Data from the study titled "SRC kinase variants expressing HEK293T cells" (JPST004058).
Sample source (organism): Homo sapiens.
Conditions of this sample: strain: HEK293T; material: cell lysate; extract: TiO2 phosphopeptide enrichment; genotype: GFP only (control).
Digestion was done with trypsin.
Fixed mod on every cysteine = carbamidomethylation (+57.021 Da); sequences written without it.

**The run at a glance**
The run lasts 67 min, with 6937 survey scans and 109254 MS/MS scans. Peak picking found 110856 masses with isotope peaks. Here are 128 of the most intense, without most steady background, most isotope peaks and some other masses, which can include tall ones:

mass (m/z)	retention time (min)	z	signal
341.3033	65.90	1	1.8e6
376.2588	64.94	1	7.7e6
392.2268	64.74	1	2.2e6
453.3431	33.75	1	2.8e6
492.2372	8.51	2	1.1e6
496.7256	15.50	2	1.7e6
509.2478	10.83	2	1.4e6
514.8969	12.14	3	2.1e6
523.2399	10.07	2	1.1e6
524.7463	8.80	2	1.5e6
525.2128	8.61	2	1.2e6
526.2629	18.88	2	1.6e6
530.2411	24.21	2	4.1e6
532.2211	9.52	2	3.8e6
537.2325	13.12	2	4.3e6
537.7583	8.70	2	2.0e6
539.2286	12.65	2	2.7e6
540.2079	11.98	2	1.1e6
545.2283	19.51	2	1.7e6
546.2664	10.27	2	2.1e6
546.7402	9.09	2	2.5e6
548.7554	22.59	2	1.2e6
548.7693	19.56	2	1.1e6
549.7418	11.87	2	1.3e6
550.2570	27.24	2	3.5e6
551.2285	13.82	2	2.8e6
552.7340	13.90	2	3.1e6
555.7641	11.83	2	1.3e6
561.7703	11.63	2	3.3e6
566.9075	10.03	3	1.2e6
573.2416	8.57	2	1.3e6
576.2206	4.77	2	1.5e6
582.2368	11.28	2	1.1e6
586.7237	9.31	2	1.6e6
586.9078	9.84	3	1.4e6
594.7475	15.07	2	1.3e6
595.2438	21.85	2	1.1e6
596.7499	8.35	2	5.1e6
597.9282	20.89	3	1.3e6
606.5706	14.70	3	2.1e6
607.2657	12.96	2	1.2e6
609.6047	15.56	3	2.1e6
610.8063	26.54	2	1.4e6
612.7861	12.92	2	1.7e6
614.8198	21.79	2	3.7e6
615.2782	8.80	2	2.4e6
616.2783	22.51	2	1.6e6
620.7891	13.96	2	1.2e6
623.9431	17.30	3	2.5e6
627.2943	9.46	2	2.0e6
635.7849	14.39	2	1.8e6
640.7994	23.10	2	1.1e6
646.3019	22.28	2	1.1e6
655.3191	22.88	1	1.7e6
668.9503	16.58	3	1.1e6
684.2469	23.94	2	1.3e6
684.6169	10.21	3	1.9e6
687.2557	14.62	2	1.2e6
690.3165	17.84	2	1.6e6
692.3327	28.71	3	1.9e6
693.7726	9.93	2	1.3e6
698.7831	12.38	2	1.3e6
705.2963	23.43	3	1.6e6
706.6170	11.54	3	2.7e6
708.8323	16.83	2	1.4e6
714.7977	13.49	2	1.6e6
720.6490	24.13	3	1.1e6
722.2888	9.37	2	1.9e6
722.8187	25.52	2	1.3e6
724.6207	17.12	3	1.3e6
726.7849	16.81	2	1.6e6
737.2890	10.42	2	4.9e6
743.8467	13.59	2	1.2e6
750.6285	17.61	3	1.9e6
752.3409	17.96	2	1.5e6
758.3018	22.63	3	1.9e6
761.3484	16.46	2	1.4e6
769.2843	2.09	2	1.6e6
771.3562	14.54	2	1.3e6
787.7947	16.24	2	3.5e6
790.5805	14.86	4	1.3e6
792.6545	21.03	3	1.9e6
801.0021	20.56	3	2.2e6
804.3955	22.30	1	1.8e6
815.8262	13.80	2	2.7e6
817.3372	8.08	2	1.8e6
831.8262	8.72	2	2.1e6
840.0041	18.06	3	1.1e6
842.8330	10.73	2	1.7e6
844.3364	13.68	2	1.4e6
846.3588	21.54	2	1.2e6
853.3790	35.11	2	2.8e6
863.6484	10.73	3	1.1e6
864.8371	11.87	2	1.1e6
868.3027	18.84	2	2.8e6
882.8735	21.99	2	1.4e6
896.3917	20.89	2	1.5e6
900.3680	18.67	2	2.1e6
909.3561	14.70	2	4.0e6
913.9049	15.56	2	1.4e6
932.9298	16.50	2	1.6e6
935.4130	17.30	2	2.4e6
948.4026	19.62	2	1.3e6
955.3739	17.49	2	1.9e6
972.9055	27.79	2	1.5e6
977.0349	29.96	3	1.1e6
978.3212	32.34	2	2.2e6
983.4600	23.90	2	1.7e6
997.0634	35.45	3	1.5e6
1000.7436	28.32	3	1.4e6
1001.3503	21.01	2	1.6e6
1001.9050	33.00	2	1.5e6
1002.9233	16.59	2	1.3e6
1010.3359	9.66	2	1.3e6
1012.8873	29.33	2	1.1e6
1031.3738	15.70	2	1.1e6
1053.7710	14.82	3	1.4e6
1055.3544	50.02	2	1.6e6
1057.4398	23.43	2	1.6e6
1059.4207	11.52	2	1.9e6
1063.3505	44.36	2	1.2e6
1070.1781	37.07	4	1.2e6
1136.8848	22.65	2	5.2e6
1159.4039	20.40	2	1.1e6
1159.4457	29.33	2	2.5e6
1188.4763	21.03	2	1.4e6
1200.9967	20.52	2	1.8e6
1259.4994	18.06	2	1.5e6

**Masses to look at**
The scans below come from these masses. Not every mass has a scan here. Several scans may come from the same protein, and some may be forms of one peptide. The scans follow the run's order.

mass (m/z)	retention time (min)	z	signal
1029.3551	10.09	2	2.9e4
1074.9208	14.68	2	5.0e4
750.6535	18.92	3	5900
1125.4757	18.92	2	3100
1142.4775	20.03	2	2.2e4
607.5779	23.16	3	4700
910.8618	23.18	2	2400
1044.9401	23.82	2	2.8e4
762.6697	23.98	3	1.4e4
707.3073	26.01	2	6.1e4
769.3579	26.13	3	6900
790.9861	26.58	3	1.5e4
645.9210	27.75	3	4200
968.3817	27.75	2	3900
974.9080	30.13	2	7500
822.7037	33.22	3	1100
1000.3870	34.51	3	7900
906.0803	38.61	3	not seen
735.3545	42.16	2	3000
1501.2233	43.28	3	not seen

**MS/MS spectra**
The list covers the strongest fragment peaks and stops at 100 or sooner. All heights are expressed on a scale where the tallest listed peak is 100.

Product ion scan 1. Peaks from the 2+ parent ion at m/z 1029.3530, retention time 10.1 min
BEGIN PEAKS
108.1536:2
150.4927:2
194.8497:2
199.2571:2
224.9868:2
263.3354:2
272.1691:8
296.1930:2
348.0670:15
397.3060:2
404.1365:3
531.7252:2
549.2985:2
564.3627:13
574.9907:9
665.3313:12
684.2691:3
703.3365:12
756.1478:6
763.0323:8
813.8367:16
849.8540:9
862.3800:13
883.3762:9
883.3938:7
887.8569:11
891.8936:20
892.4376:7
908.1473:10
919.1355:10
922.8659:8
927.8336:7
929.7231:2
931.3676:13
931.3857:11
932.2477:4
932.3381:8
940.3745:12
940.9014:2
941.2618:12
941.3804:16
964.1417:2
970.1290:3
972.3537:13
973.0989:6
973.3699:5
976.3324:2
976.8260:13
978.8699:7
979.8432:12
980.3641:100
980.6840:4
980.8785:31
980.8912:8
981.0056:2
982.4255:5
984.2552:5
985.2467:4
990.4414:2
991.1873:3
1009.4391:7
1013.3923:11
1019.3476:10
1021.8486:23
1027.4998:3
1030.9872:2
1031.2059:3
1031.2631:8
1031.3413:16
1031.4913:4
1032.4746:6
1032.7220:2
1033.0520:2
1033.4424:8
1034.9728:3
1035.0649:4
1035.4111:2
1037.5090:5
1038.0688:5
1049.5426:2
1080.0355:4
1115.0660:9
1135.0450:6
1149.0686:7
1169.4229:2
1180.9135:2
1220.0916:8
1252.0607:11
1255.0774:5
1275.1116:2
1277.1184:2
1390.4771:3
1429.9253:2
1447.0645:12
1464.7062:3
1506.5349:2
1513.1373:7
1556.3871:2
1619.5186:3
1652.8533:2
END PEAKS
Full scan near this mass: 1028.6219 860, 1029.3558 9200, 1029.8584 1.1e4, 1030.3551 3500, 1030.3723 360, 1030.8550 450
Identified fragments: -
Candidate sequences: unidentified

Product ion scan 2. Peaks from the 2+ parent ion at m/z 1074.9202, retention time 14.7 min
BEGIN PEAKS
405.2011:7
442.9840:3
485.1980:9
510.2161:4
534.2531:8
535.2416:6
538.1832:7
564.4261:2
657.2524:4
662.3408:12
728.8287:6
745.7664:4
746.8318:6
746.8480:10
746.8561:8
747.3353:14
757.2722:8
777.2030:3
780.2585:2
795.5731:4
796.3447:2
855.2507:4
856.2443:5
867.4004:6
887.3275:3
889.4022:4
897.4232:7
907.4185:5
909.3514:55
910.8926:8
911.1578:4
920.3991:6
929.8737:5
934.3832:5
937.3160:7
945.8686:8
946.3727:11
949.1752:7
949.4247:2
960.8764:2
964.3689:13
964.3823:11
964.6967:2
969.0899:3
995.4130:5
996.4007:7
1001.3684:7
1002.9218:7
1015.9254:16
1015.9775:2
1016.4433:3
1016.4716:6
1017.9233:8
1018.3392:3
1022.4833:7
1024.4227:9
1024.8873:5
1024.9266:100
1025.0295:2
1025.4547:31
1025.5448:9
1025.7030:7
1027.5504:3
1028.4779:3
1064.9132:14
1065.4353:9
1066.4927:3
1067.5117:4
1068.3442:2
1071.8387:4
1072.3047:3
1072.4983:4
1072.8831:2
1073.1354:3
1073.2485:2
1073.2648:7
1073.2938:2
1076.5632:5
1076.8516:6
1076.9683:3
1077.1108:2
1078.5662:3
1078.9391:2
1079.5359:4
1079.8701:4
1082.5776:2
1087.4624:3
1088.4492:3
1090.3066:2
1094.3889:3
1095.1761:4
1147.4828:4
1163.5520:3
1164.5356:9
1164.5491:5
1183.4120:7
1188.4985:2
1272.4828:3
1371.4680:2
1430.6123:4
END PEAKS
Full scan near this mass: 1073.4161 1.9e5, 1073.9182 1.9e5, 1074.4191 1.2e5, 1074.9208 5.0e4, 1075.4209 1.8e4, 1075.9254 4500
Identified fragments: 405.2011: y3, 662.3408: y5, 1163.5520: y9, 856.2443: b7, 1371.4680: b11, 1001.3684: b16^2, 1016.4716: y8-H2O, 887.3275: b8-H3PO4, 1025.4547: precursor-H3PO4^2, 1065.4353: precursor-H2O^2, 1164.5491: y9 M+1
Candidate sequences:
  EVS[+79.9663]DDETEEKEDKEEEK with an M+1 precursor (25%)
  EVSDDET[+79.9663]EEKEDKEEEK with an M+1 precursor (5%)
These differ only in where the modification sits.
Source protein: Heat shock protein HSP 90-alpha A2 (HSP90AA2P, Q14568), if the peptide is right

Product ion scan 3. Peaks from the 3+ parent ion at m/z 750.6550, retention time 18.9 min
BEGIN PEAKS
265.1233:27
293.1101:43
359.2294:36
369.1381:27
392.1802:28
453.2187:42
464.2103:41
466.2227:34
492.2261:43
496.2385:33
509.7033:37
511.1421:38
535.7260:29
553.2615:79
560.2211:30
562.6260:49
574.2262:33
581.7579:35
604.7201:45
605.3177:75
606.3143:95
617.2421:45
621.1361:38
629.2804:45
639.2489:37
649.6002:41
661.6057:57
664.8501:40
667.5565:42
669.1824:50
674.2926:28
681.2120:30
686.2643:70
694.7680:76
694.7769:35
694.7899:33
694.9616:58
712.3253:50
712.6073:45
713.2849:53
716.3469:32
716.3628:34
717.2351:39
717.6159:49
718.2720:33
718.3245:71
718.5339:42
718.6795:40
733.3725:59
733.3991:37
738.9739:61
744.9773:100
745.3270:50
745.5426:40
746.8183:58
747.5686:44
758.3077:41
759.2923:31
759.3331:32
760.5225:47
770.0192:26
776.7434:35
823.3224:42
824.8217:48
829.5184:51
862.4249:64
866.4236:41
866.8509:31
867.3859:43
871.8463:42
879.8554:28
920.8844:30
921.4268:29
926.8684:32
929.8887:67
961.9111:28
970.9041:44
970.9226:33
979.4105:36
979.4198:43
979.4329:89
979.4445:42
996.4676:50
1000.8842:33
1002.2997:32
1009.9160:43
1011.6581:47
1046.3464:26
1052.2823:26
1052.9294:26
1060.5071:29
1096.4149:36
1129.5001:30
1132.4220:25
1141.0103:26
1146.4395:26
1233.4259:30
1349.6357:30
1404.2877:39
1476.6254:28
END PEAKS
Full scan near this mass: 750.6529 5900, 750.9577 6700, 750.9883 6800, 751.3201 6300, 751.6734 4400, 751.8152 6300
Identified fragments: 492.2261: y4, 605.3177: y5, 733.3725: y6, 862.4249: y7, 674.2926: y11^2, 1476.6254: y12, 929.8887: y15^2, 979.4198: y16^2, 293.1101: b2, 392.1802: b3, 1146.4395: b9, 694.7680: b11^2, 759.2923: b12^2, 823.3224: b13^2, 879.8554: b14^2, 716.3469: y6-NH3, 920.8844: y15-H2O^2, 970.9041: y16-NH3^2, 581.7579: b10-H3PO4^2, 686.2643: b11-NH3^2, 265.1233: a2, 744.9773: precursor-NH3^3
Candidate sequences:
  YEVSKS[+79.9663]ENENQEQIEESK (85%)
  YEVS[+79.9663]KSENENQEQIEESK (15%)
These differ only in where the modification sits.
Source protein: Protein disulfide-isomerase TMX3 (TMX3, Q96JJ7)

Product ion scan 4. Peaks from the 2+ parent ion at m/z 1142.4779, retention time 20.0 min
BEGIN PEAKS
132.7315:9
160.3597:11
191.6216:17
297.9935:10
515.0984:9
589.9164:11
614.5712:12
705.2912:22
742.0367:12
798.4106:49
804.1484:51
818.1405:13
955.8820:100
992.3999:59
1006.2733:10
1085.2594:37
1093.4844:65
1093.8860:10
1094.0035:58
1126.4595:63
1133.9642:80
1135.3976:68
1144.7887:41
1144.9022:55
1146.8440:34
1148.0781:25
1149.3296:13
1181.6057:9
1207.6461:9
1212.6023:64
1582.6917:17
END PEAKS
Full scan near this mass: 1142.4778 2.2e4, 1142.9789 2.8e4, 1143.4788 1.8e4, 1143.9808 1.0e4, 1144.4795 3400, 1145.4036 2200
Identified fragments: 798.4106: y7, 1212.6023: y11, 955.8820: y17^2, 1093.4844: precursor-H3PO4^2, 1133.9642: precursor-NH3^2
Candidate sequences:
  MLENTDNSS[+79.9663]PSTEHSQGLEK (45%)
  MLENTDNS[+79.9663]SPSTEHSQGLEK (5%)
These differ only in where the modification sits.
Source protein: Zinc finger CCCH-type antiviral protein 1-like (ZC3HAV1L, Q96H79), if the peptide is right

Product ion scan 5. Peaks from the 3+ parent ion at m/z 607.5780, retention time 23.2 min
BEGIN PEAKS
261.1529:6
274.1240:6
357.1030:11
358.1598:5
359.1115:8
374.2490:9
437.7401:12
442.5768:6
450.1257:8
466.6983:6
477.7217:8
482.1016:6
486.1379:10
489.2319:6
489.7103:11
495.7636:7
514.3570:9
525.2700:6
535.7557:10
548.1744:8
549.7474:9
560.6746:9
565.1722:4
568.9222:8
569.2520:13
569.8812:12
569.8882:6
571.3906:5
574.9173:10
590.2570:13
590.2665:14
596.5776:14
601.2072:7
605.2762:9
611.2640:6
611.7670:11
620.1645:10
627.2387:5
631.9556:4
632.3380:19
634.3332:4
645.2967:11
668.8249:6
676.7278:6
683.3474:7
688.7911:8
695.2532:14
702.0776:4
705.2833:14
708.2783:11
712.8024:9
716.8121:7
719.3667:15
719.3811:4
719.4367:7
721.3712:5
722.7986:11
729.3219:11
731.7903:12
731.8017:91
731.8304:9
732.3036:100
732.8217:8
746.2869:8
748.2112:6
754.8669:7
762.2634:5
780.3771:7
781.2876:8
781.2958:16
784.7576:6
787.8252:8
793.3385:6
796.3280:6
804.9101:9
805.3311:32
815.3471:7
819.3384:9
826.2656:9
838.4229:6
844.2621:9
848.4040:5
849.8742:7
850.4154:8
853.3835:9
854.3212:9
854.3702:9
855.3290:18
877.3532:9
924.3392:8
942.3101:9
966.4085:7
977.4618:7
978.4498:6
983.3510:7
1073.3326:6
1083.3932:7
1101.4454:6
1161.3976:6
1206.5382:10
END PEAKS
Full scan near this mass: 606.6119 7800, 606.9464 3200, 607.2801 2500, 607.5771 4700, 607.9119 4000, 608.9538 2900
Identified fragments: 374.2490: y3, 632.3380: y5, 719.3667: y6, 848.4040: y7, 977.4618: y8, 489.2319: y8^2, 611.2640: y10^2, 854.3212: y14^2, 569.8812: y14^3, 844.2621: b7, 731.8017: y13-H3PO4^2, 805.3311: y14-H3PO4^2, 746.2869: b7-H3PO4, 826.2656: b7-H2O, 574.9173: precursor-H3PO4^3, 732.3036: y13-H3PO4^2 M+1
Candidate sequences:
  LFGS[+79.9663]DDEEESEEAKR (99%)
Source protein: Elongation factor 1-beta (EEF1B2, P24534)

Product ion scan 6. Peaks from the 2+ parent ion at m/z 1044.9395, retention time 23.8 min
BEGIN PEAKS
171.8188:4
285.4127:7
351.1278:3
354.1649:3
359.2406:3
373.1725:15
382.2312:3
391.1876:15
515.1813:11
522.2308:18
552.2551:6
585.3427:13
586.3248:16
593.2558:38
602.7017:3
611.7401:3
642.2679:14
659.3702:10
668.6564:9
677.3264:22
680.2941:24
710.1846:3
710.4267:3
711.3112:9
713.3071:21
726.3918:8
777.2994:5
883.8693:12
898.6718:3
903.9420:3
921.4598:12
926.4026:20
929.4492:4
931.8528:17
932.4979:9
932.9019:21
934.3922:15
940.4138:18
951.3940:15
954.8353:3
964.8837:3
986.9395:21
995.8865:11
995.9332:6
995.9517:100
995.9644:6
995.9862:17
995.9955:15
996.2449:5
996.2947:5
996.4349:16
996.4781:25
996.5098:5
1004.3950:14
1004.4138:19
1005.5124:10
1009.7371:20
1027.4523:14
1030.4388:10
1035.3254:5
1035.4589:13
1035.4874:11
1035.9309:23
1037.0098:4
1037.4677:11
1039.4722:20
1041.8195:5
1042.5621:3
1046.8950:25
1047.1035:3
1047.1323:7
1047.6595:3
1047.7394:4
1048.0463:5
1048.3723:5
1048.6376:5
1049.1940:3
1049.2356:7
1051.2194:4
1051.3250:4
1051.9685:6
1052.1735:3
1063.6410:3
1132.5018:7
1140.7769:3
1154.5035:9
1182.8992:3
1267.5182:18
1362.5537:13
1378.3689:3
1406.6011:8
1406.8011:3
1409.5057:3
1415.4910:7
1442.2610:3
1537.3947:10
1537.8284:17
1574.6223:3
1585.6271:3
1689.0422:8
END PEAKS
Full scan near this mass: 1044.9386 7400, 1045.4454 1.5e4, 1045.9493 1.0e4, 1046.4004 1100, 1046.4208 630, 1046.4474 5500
Identified fragments: 391.1876: y3, 522.2308: y4, 593.2558: y5, 680.2941: y6, 931.8528: y16^2, 1037.4677: b9, 373.1725: y3-H2O, 777.2994: y7-H2O, 1415.4910: y12-H2O, 1406.6011: y13-H3PO4, 995.9517: precursor-H3PO4^2, 1035.9309: precursor-H2O^2
Candidate sequences:
  LIKDDAS[+79.9663]DVQEDSAMEDK (90%)
Source protein: E3 ubiquitin-protein ligase DZIP3 (DZIP3, Q86Y13)

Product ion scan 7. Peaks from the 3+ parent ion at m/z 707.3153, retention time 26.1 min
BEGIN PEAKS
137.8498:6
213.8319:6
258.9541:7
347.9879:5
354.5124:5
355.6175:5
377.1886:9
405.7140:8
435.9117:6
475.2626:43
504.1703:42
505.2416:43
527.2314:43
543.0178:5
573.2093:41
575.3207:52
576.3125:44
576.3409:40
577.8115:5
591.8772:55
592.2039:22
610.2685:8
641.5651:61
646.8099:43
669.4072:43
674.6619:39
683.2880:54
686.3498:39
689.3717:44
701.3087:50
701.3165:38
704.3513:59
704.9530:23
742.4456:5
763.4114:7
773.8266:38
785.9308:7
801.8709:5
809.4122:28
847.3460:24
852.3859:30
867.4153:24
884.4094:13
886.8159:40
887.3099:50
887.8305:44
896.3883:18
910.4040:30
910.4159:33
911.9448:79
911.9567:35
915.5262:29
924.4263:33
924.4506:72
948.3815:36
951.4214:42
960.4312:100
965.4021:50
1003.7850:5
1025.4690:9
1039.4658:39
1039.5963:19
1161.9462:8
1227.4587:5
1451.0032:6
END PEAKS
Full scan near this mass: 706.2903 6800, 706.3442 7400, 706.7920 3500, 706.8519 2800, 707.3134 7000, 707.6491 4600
Identified fragments: 575.3207: y5, 704.3513: y6, 867.4153: y7, 924.4506: y8, 1039.4658: y9, 960.4312: y17^2, 686.3498: y6-H2O, 951.4214: y17-H2O^2, 884.4094: b9-H3PO4, 924.4263: b18-H3PO4^2, 674.6619: precursor-H3PO4^3, 701.3087: precursor-H2O^3
Candidate sequences:
  AETNS[+79.9663]RVSGVDGYETEGIR (35%)
  AETNSRVS[+79.9663]GVDGYETEGIR (25%)
  AET[+79.9663]NSRVSGVDGYETEGIR (25%)
These differ only in where the modification sits.
Source protein: DNA replication licensing factor MCM6 (MCM6, Q14566)

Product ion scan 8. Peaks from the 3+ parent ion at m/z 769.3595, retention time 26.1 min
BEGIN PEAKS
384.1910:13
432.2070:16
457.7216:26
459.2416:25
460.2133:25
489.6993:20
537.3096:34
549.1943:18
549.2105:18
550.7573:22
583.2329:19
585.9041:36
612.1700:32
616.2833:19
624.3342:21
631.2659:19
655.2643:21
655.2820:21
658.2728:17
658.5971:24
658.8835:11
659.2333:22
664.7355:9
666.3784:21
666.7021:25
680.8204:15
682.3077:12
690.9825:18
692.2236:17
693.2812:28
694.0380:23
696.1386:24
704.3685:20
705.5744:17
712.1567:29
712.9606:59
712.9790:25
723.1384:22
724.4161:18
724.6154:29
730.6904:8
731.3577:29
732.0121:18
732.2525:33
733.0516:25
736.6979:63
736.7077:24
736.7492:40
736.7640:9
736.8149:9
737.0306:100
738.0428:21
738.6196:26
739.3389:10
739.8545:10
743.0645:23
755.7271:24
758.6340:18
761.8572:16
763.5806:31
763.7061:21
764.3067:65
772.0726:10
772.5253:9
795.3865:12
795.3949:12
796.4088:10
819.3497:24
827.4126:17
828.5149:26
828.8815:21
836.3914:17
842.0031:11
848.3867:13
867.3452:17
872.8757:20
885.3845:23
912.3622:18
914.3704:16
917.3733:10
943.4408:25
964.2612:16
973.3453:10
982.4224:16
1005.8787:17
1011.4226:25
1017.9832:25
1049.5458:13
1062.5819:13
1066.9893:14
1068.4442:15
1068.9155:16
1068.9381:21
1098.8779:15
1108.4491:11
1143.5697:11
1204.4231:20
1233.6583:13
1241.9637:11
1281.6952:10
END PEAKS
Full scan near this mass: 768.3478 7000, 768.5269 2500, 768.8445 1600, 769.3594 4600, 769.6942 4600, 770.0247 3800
Identified fragments: 537.3096: y5, 795.3949: y7, 1017.9832: y18^2, 885.3845: b15^2, 982.4224: b17^2, 1049.5458: y10-H3PO4, 827.4126: y15-H3PO4^2, 836.3914: b15-H3PO4^2, 736.6979: precursor-H3PO4^3
Candidate sequences:
  DRPVSQPS[+79.9663]LVGS[+79.9663]KEEPPPAR (70%)
  DRPVS[+79.9663]QPSLVGS[+79.9663]KEEPPPAR (15%)
These differ only in where the modification sits.
Source protein: Serine/threonine-protein kinase WNK1 (WNK1, Q9H4A3)

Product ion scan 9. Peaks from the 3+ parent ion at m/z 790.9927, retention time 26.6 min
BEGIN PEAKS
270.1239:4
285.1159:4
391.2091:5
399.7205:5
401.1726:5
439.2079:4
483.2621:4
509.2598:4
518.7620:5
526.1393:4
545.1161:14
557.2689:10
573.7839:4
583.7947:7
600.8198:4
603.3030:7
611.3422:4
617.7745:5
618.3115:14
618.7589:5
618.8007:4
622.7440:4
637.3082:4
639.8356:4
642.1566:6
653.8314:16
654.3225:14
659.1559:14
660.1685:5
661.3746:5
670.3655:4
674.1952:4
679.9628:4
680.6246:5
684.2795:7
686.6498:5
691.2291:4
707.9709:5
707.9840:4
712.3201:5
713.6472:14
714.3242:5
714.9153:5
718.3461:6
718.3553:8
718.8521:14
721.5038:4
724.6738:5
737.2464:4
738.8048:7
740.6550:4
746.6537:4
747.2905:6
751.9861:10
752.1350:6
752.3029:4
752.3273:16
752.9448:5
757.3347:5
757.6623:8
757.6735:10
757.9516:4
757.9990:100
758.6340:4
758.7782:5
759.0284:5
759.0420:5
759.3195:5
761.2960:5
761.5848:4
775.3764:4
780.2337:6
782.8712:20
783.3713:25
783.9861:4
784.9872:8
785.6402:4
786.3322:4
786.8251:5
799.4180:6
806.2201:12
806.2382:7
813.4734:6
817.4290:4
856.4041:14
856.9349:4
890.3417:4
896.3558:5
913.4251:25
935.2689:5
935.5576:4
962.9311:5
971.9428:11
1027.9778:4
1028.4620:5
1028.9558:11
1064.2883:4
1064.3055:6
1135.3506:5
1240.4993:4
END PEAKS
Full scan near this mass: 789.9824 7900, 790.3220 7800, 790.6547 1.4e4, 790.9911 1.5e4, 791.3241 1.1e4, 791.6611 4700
Identified fragments: 545.1161: y4, 659.1559: y5, 806.2201: y6, 935.2689: y7, 1064.3055: y8, 1135.3506: y9, 401.1726: b3, 557.2689: b5, 518.7620: b9^2, 618.3115: b12^2, 653.8314: b13^2, 718.3461: b14^2, 782.8712: b15^2, 856.4041: b16^2, 913.4251: b17^2, 1028.4620: b19^2, 573.7839: b11-H2O^2, 757.9990: precursor-H3PO4^3, 784.9872: precursor-NH3^3, 718.8521: b14^2 M+1, 783.3713: b15^2 M+1, 1028.9558: b19^2 M+1
Candidate sequences:
  ERN[+0.9840]GVIQHTGAAAEEFNDDT[+79.9663]D with an M+1 precursor (60%)
Source protein: E3 ubiquitin-protein ligase RNF139 (RNF139, Q8WU17), if the peptide is right

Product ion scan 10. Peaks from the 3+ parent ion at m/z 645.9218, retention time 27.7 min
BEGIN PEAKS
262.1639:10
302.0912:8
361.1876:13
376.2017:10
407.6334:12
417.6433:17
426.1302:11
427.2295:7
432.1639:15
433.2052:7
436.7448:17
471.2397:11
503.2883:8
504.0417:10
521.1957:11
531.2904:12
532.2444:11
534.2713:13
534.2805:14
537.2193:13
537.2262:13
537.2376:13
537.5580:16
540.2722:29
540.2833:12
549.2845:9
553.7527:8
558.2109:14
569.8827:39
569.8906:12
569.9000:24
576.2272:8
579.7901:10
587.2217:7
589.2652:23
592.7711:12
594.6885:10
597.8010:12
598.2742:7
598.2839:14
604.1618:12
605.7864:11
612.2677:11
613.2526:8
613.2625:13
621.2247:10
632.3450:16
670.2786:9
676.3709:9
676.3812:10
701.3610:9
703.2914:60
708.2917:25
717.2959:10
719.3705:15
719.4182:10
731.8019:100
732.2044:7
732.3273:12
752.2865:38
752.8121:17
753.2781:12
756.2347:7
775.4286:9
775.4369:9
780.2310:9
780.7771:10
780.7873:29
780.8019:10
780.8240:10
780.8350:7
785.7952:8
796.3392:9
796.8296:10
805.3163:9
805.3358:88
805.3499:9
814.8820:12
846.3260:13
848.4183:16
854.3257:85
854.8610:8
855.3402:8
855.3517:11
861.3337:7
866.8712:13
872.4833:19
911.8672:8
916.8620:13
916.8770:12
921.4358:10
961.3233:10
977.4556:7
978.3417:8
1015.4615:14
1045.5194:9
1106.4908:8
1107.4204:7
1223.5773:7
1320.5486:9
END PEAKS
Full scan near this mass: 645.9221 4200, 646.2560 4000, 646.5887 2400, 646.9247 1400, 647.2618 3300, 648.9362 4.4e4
Compared with scan 5, this peptide measures about 115.03 Da heavier. Recurring here: scan 5's y5, y6, y7, y8, y14^2 and y14^3.
Identified fragments: 503.2883: y4, 632.3450: y5, 719.3705: y6, 848.4183: y7, 977.4556: y8, 1106.4908: y9, 553.7527: y9^2, 752.2865: y12^2, 780.7873: y13^2, 854.3257: y14^2, 569.8827: y14^3, 433.2052: b4, 701.3610: y6-H2O, 703.2914: y12-H3PO4^2, 731.8019: y13-H3PO4^2, 805.3358: y14-H3PO4^2, 861.3337: b8-H3PO4, 613.2625: precursor-H3PO4^3
Candidate sequences:
  DLFGS[+79.9663]DDEEESEEAKR (99%)
Source protein: Elongation factor 1-beta (EEF1B2, P24534)

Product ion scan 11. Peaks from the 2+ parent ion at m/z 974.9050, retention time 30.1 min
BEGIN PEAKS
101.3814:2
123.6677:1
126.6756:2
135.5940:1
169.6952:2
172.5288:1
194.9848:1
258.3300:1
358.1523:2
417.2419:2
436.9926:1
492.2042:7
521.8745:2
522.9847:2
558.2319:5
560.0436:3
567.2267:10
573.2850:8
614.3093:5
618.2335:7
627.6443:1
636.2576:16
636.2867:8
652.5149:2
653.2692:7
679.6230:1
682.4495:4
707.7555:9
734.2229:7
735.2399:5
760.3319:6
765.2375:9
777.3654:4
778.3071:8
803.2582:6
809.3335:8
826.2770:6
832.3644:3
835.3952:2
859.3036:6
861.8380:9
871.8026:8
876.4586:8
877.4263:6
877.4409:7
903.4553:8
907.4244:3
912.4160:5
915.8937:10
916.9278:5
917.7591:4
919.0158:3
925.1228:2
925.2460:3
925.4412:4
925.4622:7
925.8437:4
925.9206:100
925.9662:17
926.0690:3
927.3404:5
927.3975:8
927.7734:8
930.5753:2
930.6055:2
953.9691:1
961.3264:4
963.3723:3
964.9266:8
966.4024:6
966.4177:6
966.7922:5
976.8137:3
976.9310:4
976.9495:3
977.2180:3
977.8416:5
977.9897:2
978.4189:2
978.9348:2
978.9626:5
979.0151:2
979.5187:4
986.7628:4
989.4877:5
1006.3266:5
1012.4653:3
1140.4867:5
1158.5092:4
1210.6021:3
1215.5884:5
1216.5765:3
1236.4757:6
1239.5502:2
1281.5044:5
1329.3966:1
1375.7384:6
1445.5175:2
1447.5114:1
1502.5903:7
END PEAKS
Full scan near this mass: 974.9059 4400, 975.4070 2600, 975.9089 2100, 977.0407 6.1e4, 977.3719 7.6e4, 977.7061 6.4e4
Identified fragments: 417.2419: y3, 989.4877: y8, 1215.5884: y10, 567.2267: b5, 734.2229: b6, 925.9206: precursor-H3PO4^2, 966.4024: precursor-NH3^2
Candidate sequences:
  RS[+79.9663]VSGS[+79.9663]PESDELQELR (55%)
  RSVS[+79.9663]GS[+79.9663]PESDELQELR (30%)
These differ only in where the modification sits.
Source protein: Treslin (TICRR, Q7Z2Z1)

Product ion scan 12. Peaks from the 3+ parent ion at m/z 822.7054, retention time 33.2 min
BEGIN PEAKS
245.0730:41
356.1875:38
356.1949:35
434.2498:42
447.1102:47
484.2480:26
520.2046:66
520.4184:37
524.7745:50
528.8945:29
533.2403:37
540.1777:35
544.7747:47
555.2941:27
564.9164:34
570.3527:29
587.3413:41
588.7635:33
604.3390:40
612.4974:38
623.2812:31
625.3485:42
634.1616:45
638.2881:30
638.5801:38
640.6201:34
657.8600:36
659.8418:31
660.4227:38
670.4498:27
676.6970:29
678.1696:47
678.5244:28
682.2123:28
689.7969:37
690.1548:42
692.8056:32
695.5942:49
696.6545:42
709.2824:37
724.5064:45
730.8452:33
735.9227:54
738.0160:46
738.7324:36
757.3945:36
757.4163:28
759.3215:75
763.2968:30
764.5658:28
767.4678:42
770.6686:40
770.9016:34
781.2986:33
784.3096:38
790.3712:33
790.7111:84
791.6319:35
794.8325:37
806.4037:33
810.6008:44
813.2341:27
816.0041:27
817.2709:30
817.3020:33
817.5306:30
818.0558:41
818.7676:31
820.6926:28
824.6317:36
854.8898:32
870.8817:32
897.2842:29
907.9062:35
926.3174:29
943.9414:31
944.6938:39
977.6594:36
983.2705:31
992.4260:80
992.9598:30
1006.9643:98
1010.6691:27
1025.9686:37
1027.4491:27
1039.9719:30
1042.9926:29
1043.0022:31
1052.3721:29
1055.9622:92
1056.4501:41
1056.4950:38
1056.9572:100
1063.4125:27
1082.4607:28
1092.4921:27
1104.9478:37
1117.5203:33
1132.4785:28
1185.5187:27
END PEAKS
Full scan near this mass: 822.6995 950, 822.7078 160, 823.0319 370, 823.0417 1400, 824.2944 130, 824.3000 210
Identified fragments: 533.2403: y4, 759.3215: y6, 926.3174: y7, 520.2046: y8^2, 1027.4491: y17^2, 1055.9622: y18^2, 356.1949: b5, 484.2480: b7, 555.2941: b8, 770.9016: b16^2, 1082.4607: b21^2, 1185.5187: y10-H3PO4, 1006.9643: y18-H3PO4^2
Candidate sequences:
  VGAGAGAAPFREVDEIS[+79.9663]PEDDQR (90%)
Source protein: RNA-binding protein 15 (RBM15, Q96T37)

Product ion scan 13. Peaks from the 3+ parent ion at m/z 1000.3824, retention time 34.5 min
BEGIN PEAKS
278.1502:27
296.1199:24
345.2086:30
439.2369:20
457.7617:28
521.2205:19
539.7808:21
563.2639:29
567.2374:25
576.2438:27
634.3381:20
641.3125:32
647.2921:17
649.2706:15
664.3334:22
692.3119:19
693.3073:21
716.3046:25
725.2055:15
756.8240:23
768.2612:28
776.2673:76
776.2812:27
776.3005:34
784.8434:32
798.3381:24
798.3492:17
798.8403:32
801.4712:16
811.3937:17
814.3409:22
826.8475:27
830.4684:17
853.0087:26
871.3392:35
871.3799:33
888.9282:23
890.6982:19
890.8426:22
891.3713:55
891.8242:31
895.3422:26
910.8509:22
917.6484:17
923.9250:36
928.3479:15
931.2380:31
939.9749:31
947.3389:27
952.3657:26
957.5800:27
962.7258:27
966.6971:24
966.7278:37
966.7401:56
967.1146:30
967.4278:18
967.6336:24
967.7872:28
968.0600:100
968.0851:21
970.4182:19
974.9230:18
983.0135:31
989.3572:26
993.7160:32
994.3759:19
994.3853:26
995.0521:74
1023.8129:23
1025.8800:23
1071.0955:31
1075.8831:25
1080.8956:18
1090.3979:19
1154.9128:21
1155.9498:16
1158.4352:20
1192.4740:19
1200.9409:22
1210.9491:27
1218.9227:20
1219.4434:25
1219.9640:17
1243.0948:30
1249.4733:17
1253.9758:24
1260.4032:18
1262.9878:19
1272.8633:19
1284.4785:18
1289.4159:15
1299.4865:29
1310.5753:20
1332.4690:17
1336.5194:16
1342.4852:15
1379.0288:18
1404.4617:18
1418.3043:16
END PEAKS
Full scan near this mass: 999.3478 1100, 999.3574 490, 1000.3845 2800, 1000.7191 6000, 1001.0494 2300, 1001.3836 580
Identified fragments: 563.2639: y5, 692.3119: y6, 1404.4617: y12, 776.2673: y13^2, 1284.4785: y22^2, 647.2921: b7, 798.3381: b15^2, 826.8475: b16^2, 1218.9227: b22^2, 1249.4733: y11-H3PO4, 1379.0288: y25-H3PO4^2, 1080.8956: b20-H2O^2, 1342.4852: b25-H3PO4^2, 994.3759: precursor-H2O^3, 798.8403: b15^2 M+1
Candidate sequences:
  SGATDSKDDDDIDLFGS[+79.9663]DDEEESEEAK (50%)
Source protein: Elongation factor 1-beta (EEF1B2, P24534), if the peptide is right

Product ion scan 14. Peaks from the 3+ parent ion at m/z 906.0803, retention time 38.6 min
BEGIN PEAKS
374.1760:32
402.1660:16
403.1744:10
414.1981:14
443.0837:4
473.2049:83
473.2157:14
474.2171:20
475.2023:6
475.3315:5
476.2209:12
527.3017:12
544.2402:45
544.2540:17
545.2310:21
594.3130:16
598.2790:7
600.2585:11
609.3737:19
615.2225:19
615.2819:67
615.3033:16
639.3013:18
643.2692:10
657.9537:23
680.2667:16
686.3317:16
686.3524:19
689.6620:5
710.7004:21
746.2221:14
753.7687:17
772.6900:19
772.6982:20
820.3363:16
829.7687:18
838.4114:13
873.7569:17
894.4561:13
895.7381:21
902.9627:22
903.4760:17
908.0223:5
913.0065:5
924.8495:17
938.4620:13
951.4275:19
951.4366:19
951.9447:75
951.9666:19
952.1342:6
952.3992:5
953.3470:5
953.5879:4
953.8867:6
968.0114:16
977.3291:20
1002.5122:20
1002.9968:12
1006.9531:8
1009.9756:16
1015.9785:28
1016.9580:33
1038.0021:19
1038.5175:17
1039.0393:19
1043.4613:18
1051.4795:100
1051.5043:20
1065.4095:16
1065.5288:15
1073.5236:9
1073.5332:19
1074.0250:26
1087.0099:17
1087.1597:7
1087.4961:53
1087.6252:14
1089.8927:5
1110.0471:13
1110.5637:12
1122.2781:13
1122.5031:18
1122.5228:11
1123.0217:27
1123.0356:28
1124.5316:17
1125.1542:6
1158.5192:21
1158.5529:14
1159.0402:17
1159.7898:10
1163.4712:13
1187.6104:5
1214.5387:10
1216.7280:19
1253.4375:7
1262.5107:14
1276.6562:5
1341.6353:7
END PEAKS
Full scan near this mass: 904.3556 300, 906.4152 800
Identified fragments: 1187.6104: y10, 594.3130: y10^2, 951.4366: y17^2, 1015.9785: y18^2, 1051.4795: y19^2, 1087.0099: y20^2, 1122.5228: y21^2, 402.1660: b3, 473.2049: b4, 544.2402: b5, 615.2819: b6, 1006.9531: y18-H2O^2, 1002.5122: y19-H3PO4^2, 1038.0021: y20-H3PO4^2, 1073.5332: y21-H3PO4^2, 951.4275: b10-H2O, 374.1760: a3, 1123.0217: y21^2 M+1
Candidate sequences:
  [+42.0106]-MDLAAAAEPGAGS[+79.9663]QHLEVRDEVAEK (90%)
Source protein: DNA replication licensing factor MCM6 (MCM6, Q14566)

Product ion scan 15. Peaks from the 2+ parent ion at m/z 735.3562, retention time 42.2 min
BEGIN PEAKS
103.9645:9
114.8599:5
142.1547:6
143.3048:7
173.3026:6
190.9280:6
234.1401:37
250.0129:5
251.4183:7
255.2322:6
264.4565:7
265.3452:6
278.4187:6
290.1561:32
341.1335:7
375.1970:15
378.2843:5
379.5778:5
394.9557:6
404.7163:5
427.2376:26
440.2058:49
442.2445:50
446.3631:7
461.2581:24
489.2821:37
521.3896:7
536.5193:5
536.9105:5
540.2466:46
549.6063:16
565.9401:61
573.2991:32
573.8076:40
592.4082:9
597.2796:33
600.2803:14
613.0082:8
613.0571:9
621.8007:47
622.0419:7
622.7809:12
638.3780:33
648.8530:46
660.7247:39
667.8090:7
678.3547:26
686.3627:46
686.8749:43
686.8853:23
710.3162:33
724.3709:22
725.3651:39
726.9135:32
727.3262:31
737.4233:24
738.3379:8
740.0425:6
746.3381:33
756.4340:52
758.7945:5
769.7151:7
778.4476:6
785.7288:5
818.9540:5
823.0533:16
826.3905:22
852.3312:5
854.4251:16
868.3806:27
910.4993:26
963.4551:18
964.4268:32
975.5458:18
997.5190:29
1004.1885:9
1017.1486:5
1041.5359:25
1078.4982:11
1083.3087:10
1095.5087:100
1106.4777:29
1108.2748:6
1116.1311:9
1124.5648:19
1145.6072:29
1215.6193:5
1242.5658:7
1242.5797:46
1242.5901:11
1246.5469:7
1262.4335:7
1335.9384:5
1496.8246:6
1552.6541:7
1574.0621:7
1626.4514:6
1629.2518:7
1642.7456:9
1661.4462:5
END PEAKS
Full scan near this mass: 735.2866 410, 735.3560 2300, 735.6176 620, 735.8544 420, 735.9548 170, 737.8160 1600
Identified fragments: 724.3709: y6, 1095.5087: y9, 1242.5797: y10, 621.8007: y10^2, 375.1970: b3, 746.3381: b6, 963.4551: y8-H2O, 964.4268: y8-NH3, 442.2445: y8-H3PO4^2, 997.5190: y9-H3PO4, 1078.4982: y9-NH3, 600.2803: b5-NH3, 1041.5359: b9-H3PO4, 686.3627: precursor-H3PO4^2
Candidate sequences:
  NLFNQELLS[+79.9663]PSK (70%)
  NLFNQELLSPS[+79.9663]K (20%)
These differ only in where the modification sits.
Source protein: Treslin (TICRR, Q7Z2Z1)

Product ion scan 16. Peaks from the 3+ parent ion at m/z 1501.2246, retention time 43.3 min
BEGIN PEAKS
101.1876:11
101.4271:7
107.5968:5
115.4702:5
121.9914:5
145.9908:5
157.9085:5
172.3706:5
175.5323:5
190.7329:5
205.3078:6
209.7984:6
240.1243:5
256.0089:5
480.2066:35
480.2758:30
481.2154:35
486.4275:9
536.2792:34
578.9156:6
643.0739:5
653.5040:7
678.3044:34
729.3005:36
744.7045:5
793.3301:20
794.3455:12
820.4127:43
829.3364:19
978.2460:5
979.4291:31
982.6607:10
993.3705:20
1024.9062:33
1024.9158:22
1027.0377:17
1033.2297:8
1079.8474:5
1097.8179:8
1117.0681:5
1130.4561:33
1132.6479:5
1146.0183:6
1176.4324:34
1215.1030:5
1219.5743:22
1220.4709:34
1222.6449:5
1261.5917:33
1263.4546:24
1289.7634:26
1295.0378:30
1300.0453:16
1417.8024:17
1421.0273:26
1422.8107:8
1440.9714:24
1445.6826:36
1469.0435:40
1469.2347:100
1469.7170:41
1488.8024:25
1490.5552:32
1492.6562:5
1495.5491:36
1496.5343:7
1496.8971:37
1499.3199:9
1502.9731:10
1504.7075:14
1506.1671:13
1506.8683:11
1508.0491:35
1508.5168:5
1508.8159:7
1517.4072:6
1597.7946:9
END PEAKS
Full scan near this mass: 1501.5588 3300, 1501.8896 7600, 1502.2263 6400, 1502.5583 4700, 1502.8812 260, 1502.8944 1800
Identified fragments: -
Candidate sequences: unassigned

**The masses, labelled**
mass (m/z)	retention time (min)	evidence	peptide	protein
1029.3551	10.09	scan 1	no label	-
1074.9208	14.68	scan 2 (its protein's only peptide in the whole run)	EVS[+79.9663]DDETEEKEDKEEEK with an M+1 precursor (only a guess)	HSP90AA2P, if the peptide is right (rests on one peptide)
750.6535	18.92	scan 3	YEVSKS[+79.9663]ENENQEQIEESK (site uncertain)	TMX3
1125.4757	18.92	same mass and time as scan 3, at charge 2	YEVSKS[+79.9663]ENENQEQIEESK (site uncertain)	TMX3
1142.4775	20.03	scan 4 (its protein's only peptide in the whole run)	MLENTDNSS[+79.9663]PSTEHSQGLEK (only a guess)	ZC3HAV1L, if the peptide is right (rests on one peptide)
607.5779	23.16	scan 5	LFGS[+79.9663]DDEEESEEAKR	EEF1B2
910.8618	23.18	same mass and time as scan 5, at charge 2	LFGS[+79.9663]DDEEESEEAKR	EEF1B2
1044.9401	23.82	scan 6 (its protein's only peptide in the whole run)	LIKDDAS[+79.9663]DVQEDSAMEDK	DZIP3 (rests on one peptide)
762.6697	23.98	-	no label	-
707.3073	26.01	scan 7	AETNS[+79.9663]RVSGVDGYETEGIR (site uncertain)	MCM6
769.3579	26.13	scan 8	DRPVSQPS[+79.9663]LVGS[+79.9663]KEEPPPAR (site uncertain)	WNK1
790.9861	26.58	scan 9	ERN[+0.9840]GVIQHTGAAAEEFNDDT[+79.9663]D with an M+1 precursor (uncertain)	RNF139, if the peptide is right
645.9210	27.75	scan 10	DLFGS[+79.9663]DDEEESEEAKR	EEF1B2
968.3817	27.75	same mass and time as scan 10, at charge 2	DLFGS[+79.9663]DDEEESEEAKR	EEF1B2
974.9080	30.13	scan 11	RS[+79.9663]VSGS[+79.9663]PESDELQELR (site uncertain)	TICRR
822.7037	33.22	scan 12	VGAGAGAAPFREVDEIS[+79.9663]PEDDQR	RBM15
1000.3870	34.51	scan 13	SGATDSKDDDDIDLFGS[+79.9663]DDEEESEEAK (only a guess)	EEF1B2, if the peptide is right
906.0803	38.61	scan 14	[+42.0106]-MDLAAAAEPGAGS[+79.9663]QHLEVRDEVAEK	MCM6
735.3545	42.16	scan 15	NLFNQELLS[+79.9663]PSK (site uncertain)	TICRR
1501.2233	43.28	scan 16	no label	-

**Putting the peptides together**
- Scans 5 and 10: 2 peptides of Elongation factor 1-beta (EEF1B2, P24534). These scans cover residues 102-117 of its 225 residues. Scan 13 may belong here too.
- Scans 7 and 14: 2 peptides of DNA replication licensing factor MCM6 (MCM6, Q14566). These scans cover residues 1-25 and 264-282 of its 821 residues.
- Scans 11 and 15: 2 peptides of Treslin (TICRR, Q7Z2Z1). These scans cover residues 833-848 and 915-926 of its 1910 residues.